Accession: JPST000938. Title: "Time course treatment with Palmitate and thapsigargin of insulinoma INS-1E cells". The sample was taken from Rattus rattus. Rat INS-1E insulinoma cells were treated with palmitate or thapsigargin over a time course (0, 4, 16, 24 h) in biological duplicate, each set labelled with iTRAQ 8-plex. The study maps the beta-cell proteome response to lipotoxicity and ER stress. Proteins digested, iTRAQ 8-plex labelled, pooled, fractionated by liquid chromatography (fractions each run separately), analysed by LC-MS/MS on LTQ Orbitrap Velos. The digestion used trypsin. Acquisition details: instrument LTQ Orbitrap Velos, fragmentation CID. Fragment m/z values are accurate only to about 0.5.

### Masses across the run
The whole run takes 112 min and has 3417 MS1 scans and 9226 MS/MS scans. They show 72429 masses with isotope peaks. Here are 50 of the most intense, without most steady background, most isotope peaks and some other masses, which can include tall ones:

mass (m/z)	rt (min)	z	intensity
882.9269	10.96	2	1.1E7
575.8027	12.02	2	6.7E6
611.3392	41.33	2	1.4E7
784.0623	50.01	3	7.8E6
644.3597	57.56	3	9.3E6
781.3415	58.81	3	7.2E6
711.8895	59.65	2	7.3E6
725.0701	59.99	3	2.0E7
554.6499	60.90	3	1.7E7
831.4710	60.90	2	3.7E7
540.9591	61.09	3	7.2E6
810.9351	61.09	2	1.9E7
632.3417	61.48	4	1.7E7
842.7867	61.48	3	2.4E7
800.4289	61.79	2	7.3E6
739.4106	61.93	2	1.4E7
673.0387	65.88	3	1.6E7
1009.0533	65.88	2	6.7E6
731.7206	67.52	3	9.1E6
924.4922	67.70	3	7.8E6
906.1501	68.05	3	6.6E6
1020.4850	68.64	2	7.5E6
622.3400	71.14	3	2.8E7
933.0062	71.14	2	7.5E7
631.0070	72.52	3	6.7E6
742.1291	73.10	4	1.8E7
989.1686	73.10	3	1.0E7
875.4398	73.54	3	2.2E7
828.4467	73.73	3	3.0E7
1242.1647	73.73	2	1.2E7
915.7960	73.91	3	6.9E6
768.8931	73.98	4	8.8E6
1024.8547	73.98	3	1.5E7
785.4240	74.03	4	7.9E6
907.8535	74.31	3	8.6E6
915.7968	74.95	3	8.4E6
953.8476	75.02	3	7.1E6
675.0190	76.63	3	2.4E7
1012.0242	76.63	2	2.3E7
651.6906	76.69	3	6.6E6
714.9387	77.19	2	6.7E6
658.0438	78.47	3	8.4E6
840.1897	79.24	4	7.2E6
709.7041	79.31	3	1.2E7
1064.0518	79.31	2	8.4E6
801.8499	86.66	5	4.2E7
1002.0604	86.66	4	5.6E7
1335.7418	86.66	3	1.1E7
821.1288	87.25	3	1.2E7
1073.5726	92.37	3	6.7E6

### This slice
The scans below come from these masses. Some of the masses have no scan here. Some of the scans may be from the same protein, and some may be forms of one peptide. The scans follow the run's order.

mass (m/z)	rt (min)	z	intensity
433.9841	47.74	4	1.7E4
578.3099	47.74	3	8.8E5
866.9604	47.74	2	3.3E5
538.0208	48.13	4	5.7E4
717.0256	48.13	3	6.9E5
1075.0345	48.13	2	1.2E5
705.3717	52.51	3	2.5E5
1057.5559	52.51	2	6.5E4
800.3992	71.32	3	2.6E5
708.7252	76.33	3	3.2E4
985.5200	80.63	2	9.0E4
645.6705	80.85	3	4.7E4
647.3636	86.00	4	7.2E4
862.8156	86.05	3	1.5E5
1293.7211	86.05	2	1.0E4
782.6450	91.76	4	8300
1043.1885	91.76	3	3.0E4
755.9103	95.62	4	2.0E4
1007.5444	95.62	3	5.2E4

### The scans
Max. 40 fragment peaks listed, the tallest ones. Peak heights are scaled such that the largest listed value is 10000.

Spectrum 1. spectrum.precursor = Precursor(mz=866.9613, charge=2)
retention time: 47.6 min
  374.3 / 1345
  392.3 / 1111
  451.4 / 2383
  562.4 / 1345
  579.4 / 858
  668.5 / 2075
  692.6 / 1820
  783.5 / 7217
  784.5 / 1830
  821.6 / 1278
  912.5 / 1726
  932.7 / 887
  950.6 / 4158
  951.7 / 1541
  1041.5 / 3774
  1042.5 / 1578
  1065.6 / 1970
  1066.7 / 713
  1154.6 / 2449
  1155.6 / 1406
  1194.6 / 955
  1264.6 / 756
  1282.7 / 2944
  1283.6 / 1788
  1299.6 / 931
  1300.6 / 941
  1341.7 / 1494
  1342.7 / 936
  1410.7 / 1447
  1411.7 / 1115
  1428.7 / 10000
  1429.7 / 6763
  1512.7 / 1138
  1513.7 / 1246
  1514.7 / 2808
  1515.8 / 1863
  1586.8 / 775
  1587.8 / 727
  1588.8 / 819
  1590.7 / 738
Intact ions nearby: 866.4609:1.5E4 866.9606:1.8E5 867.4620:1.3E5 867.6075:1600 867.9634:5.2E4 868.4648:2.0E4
Assignments:
783.5 b4
950.6 y5
1041.5 b6
1282.7 b8
1154.6 b7
451.4 y1
668.5 b3
1065.6 y6
784.5 b4 iso1
692.6 y3
1283.6 b8 iso1
912.5 b5
1042.5 b6 iso1
951.7 y5 iso1
1341.7 y8
1155.6 b7 iso1
562.4 y2-17
821.6 y4
392.3 b1
1194.6 y7
1342.7 y8 iso1
932.7 y5-18
579.4 y2
1264.6 b8-18
1066.7 y6 iso1
Best hit: (itraq8)-SFEDEEIQK(itraq8)
Estimated probability: 0.99
Not ruled out: none
Protein: A-kinase anchor protein 8 (Akap8, Q63014, Rattus norvegicus)

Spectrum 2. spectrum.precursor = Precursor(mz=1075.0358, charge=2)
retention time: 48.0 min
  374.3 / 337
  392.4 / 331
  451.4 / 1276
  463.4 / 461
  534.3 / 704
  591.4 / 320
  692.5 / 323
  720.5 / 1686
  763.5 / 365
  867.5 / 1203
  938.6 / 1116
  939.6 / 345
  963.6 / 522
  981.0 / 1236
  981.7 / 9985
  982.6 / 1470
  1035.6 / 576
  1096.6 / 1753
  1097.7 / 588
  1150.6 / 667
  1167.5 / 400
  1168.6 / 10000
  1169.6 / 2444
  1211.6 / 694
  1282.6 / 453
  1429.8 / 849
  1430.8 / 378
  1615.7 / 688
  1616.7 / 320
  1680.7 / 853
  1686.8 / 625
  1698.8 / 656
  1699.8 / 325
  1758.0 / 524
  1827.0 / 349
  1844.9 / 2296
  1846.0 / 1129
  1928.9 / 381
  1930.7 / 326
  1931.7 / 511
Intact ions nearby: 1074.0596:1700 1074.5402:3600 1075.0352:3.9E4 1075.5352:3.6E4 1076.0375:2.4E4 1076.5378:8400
Assignments:
1168.6 b9
981.7 y6
1169.6 b9 iso1
1096.6 y7
720.5 b5
982.6 y6 iso1
451.4 y1
867.5 b6
938.6 b7
1680.7 b14-18
1429.8 y10
534.3 b3
1211.6 y8
1615.7 y12
1150.6 b9-18
1698.8 b14
1686.8 y13
1097.7 y7 iso1
1035.6 b8-18
1758.0 y14
963.6 y6-18
463.4 b2
1282.6 y9
1430.8 y10 iso1
939.6 b7 iso1
392.4 b1
1699.8 b14 iso1
692.5 a5
591.4 b4
1616.7 y12 iso1
Best hit: (itraq8)-SAAGEFADDPC(cam)SSVK(itraq8)
Estimated probability: 0.99
Not ruled out: none
Protein: Catenin alpha-1 (Ctnna1, Q5U302, Rattus norvegicus)

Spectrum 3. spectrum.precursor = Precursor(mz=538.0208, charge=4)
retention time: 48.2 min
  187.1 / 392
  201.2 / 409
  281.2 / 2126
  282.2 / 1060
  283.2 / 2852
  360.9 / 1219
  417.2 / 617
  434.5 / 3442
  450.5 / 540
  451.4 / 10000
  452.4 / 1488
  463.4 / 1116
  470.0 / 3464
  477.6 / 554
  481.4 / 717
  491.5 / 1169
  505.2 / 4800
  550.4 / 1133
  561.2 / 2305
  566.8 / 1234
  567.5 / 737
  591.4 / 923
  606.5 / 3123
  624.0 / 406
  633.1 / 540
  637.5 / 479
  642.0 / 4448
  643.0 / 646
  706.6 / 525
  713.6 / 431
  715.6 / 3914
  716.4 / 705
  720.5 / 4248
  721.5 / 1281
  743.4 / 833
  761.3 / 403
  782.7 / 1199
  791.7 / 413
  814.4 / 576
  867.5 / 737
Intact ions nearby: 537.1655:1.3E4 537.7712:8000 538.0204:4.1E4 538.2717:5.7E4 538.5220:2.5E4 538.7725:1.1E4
Same neutral mass as scan 2, in a different charge state and at about the same time. The peaks in common include scan 2's b2, b4, b5 and y1.
Assignments:
451.4 y1
642.0 y9(2+)
720.5 b5
715.6 y10(2+)
470.0 b7(2+)
606.5 y8(2+)
452.4 y1 iso1
721.5 b5 iso1
360.9 b5(2+)
491.5 y6(2+)
550.4 y2
463.4 b2
591.4 b4
637.5 y3
713.6 b11(2+)
Best hit: (itraq8)-SAAGEFADDPC(cam)SSVK(itraq8)
Estimated probability: 0.99
Not ruled out: none
Protein: Catenin alpha-1 (Ctnna1, Q5U302, Rattus norvegicus)

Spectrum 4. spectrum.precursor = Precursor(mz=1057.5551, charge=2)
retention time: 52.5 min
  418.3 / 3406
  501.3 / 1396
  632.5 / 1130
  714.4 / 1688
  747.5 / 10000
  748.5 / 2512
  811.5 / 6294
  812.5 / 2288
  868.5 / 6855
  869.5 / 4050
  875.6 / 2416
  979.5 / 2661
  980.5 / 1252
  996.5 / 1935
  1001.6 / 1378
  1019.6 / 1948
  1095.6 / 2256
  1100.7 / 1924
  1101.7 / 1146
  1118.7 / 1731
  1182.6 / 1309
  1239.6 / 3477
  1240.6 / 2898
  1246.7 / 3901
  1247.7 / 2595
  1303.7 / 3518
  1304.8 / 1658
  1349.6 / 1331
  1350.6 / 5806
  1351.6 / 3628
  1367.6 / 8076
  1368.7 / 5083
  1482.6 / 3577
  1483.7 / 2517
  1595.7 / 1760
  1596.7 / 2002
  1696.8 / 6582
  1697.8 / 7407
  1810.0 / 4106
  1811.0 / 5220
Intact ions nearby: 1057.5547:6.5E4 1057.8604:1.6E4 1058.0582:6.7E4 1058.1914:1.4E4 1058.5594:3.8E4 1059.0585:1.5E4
Assignments:
747.5 b4
1367.6 y13
1697.8 y16 iso1
868.5 y8
1696.8 y16
811.5 y7
1350.6 y13-17
1811.0 b15
1368.7 y13 iso1
869.5 y8 iso1
1246.7 b9
1351.6 y13-17 iso1
1482.6 y14
1303.7 b10
1239.6 y12
418.3 b1
1240.6 y12 iso1
979.5 y9-17
1247.7 b9 iso1
1483.7 y14 iso1
748.5 b4 iso1
875.6 b5
812.5 y7 iso1
1095.6 y10
1596.7 y15 iso1
1019.6 b7
996.5 y9
1100.7 b8-18
1595.7 y15
1118.7 b8
714.4 y6
1304.8 b10 iso1
501.3 b2-18
1001.6 b7-18
1349.6 y13-18
1182.6 y11
980.5 y9-17 iso1
1101.7 b8-18 iso1
632.5 b3
Best hit: (itraq8)-LTLDQGSVQGPPPESER
Estimated probability: 0.99
Not ruled out: none
Protein: Gamma-tubulin complex component (Tubgcp2, A6HXD6, Rattus norvegicus)

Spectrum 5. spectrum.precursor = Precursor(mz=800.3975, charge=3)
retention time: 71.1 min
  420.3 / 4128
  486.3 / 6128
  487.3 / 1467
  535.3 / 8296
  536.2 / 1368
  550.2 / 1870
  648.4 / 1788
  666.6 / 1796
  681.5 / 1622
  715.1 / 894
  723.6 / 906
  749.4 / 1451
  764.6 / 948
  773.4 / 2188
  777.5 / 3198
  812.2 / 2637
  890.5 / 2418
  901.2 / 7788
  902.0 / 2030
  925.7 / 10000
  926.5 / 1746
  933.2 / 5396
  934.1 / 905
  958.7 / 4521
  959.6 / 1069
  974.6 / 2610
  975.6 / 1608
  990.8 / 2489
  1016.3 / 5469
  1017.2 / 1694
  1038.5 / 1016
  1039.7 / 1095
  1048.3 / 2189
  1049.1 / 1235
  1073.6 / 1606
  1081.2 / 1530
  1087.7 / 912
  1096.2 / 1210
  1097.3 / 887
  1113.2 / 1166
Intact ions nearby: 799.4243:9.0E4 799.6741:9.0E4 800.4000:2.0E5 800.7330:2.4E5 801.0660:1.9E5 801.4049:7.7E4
Assignments: none
Best hit: not identified

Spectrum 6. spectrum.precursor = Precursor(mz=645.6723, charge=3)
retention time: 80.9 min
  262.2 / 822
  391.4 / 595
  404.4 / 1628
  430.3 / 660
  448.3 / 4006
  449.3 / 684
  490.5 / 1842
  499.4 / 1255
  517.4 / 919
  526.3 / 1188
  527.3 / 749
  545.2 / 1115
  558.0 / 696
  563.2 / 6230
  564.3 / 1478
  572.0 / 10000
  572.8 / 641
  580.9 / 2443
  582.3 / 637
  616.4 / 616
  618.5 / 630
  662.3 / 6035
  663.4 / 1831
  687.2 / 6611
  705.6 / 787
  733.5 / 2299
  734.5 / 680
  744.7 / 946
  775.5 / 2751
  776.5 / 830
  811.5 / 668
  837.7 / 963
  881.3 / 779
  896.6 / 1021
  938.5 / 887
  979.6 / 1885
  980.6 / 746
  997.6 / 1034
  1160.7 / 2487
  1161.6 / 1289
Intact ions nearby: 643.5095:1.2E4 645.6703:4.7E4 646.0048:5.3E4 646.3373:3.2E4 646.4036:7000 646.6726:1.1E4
Assignments:
572.0 b7-18(2+)
687.2 b9(2+)
563.2 y5
662.3 y6
448.3 y4
775.5 y7
1160.7 b7
580.9 b7(2+)
733.5 b4
979.6 b6-18
663.4 y6 iso1
404.4 b1
564.3 y5 iso1
1161.6 b7 iso1
499.4 b6(2+)
997.6 b6
896.6 b5
837.7 b12(2+)
744.7 b10(2+)
938.5 y8
776.5 y7 iso1
262.2 y2
705.6 a4
881.3 b13(2+)
980.6 b6-18 iso1
449.3 y4 iso1
734.5 b4 iso1
430.3 y4-18
616.4 b3-18
391.4 y3
Best hit: (itraq8)-VETVYTYLVDGESR
Estimated probability: 0.99
Not ruled out: none
Protein: cGMP-dependent 3',5'-cyclic phosphodiesterase (Pde2a, Q01062, Rattus norvegicus)

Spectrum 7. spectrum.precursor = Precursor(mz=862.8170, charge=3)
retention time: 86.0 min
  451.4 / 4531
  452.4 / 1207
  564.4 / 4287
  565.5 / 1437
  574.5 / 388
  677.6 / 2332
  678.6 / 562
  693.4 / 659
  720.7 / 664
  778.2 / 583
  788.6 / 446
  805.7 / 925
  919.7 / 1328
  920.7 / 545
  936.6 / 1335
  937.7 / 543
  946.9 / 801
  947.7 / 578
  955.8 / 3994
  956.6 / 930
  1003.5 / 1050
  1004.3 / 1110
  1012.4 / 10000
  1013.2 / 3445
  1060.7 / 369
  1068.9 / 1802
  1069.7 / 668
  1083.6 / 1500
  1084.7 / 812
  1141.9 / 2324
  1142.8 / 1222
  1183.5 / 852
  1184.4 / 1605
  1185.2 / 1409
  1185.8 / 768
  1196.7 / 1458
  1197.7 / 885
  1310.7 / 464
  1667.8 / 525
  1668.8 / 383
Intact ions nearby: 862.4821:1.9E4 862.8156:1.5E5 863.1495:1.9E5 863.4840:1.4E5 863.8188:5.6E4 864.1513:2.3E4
Assignments:
1012.4 b15(2+)
451.4 y1
564.4 y2
955.8 b14(2+)
677.6 y3
1068.9 b16(2+)
1083.6 b7
1196.7 b8
936.6 b6
919.7 y5
805.7 y4
1197.7 b8 iso1
1084.7 b7 iso1
720.7 b10(2+)
693.4 b3
778.2 b11(2+)
947.7 y14(2+)
678.6 y3 iso1
920.7 y5 iso1
937.7 b6 iso1
1667.8 b12
1310.7 b9
788.6 y4-17
574.5 y7(2+)
1668.8 b12 iso1
Best hit: (itraq8)-FLQGDAFLNEDLNQLIK(itraq8)
Estimated probability: 0.99
Not ruled out: none
Protein: Nucleolar complex protein 3 homolog (Noc3l, D4AB23, Rattus norvegicus)

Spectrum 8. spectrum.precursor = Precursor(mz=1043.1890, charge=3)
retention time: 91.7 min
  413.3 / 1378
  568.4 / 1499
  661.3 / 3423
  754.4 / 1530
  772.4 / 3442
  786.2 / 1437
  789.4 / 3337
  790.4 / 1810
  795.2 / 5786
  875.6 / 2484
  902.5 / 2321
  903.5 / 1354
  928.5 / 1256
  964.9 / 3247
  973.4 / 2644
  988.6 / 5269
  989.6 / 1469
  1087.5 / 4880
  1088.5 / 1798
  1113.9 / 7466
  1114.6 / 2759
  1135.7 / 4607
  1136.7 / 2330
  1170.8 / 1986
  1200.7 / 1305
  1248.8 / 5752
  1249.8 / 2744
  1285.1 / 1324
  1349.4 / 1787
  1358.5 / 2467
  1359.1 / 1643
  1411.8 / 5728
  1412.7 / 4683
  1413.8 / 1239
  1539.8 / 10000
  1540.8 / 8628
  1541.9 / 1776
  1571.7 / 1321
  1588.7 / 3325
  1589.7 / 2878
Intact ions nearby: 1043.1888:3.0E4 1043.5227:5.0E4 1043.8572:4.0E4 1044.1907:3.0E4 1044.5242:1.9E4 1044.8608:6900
Assignments:
1539.8 b10
1540.8 b10 iso1
1113.9 b16(2+)
795.2 y13(2+)
1248.8 b8
1411.8 b9
988.6 b6
1087.5 y9
1412.7 b9 iso1
1135.7 b7
661.3 y5
789.4 y6
1588.7 y13
964.9 b13(2+)
1589.7 y13 iso1
1249.8 b8 iso1
973.4 y8
875.6 b5
1358.5 b20(2+)
1136.7 b7 iso1
902.5 y7
790.4 y6 iso1
1088.5 y9 iso1
1349.4 b20-18(2+)
568.4 b7(2+)
989.6 b6 iso1
413.3 y3
903.5 y7 iso1
1285.1 b19(2+)
1571.7 y13-17
1200.7 y10
Best hit: (itraq8)-DNIIDLFLYQPQYLNAIQTM(ox)C(cam)PH
Estimated probability: 0.95
Not ruled out: none
Protein: Eukaryotic translation initiation factor 3 subunit E (Eif3e, Q641X8, Rattus norvegicus)

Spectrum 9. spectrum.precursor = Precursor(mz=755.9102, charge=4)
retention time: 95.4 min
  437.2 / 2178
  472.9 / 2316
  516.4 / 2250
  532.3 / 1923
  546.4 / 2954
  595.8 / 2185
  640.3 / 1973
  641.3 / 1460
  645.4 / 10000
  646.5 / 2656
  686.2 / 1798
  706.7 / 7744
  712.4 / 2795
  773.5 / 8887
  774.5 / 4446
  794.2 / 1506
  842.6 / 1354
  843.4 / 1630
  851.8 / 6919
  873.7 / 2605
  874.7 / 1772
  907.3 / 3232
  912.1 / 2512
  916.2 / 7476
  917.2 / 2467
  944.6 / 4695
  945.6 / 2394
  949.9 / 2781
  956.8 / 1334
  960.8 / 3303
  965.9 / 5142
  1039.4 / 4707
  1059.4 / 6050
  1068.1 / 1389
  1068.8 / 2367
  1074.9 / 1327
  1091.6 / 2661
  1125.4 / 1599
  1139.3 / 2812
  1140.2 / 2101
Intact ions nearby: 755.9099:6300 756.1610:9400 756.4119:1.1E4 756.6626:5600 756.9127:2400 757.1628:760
Assignments:
645.4 y5
773.5 y6
916.2 y15(2+)
851.8 y14(2+)
965.9 y16(2+)
1039.4 y17(2+)
944.6 b6
774.5 y6 iso1
960.8 b14(2+)
1139.3 y19(2+)
1091.6 b7
646.5 y5 iso1
873.7 b13-18(2+) or b5
945.6 b6 iso1
516.4 y4
532.3 b2
686.2 y11(2+)
794.2 y13(2+)
1068.1 b16(2+)
842.6 y14-18(2+)
1074.9 y18(2+)
Best hit: (itraq8)-LNLVEAFVEDSELRQSLQEDLLR
Estimated probability: 0.99
Not ruled out: none
Protein: DNA mismatch repair protein (Msh2, F7FQ51, Rattus norvegicus)

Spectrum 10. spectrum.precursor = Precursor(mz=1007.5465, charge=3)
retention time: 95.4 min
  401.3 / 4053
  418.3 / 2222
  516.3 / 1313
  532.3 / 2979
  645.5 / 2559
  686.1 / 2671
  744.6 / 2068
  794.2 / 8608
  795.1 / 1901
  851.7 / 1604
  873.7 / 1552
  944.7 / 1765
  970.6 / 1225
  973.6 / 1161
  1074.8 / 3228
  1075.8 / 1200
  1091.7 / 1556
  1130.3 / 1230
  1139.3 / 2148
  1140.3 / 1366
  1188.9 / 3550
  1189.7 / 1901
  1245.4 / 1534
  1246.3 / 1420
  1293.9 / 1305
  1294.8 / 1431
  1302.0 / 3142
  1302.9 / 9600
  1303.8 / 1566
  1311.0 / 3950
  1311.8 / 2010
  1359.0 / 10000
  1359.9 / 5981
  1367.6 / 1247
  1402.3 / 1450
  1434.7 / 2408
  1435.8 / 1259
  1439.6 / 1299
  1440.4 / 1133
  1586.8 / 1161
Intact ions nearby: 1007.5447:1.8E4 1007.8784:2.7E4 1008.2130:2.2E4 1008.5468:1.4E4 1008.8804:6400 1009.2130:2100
Same neutral mass as scan 9, at another charge and at about the same time. Recurring here: scan 9's b6, b7, y4, y11(2+), y13(2+), y14(2+), y18(2+) and y19(2+).
Assignments:
794.2 y13(2+)
401.3 y3
1311.0 b20(2+)
1188.9 b18(2+) or y20(2+)
1074.8 y18(2+)
1302.0 y22(2+) or b20-18(2+)
532.3 b2
686.1 y11(2+)
645.5 b3 or y5
1434.7 b10
418.3 b1
1139.3 y19(2+)
744.6 b4
944.7 b6
851.7 y14(2+)
1091.7 b7
873.7 b13-18(2+) or b5
1245.4 y21(2+)
516.3 y4
1435.8 b10 iso1
1367.6 b21(2+)
1130.3 y19-18(2+)
1586.8 y13
973.6 y8
Best hit: (itraq8)-LNLVEAFVEDSELRQSLQEDLLR
Estimated probability: 0.99
Not ruled out: none
Protein: DNA mismatch repair protein (Msh2, F7FQ51, Rattus norvegicus)

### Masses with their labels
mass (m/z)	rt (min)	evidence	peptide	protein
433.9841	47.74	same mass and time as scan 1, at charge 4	(itraq8)-SFEDEEIQK(itraq8)	Akap8
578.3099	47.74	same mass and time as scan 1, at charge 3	(itraq8)-SFEDEEIQK(itraq8)	Akap8
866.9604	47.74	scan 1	(itraq8)-SFEDEEIQK(itraq8)	Akap8
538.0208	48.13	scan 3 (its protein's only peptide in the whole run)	(itraq8)-SAAGEFADDPC(cam)SSVK(itraq8)	Ctnna1 (rests on one peptide)
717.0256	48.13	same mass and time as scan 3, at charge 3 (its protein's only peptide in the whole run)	(itraq8)-SAAGEFADDPC(cam)SSVK(itraq8)	Ctnna1 (rests on one peptide)
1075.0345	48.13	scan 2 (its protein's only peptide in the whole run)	(itraq8)-SAAGEFADDPC(cam)SSVK(itraq8)	Ctnna1 (rests on one peptide)
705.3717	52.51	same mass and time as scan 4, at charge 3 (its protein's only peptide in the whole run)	(itraq8)-LTLDQGSVQGPPPESER	Tubgcp2 (rests on one peptide)
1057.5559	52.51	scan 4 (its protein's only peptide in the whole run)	(itraq8)-LTLDQGSVQGPPPESER	Tubgcp2 (rests on one peptide)
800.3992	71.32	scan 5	unknown	-
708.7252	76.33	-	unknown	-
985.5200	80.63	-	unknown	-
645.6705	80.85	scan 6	(itraq8)-VETVYTYLVDGESR	Pde2a
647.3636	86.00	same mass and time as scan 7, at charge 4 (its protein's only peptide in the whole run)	(itraq8)-FLQGDAFLNEDLNQLIK(itraq8)	Noc3l (rests on one peptide)
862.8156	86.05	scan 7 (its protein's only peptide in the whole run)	(itraq8)-FLQGDAFLNEDLNQLIK(itraq8)	Noc3l (rests on one peptide)
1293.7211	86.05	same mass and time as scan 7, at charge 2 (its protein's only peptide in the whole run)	(itraq8)-FLQGDAFLNEDLNQLIK(itraq8)	Noc3l (rests on one peptide)
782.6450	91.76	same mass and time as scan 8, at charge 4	(itraq8)-DNIIDLFLYQPQYLNAIQTM(ox)C(cam)PH	Eif3e
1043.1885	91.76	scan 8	(itraq8)-DNIIDLFLYQPQYLNAIQTM(ox)C(cam)PH	Eif3e
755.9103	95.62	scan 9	(itraq8)-LNLVEAFVEDSELRQSLQEDLLR	Msh2
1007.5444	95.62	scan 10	(itraq8)-LNLVEAFVEDSELRQSLQEDLLR	Msh2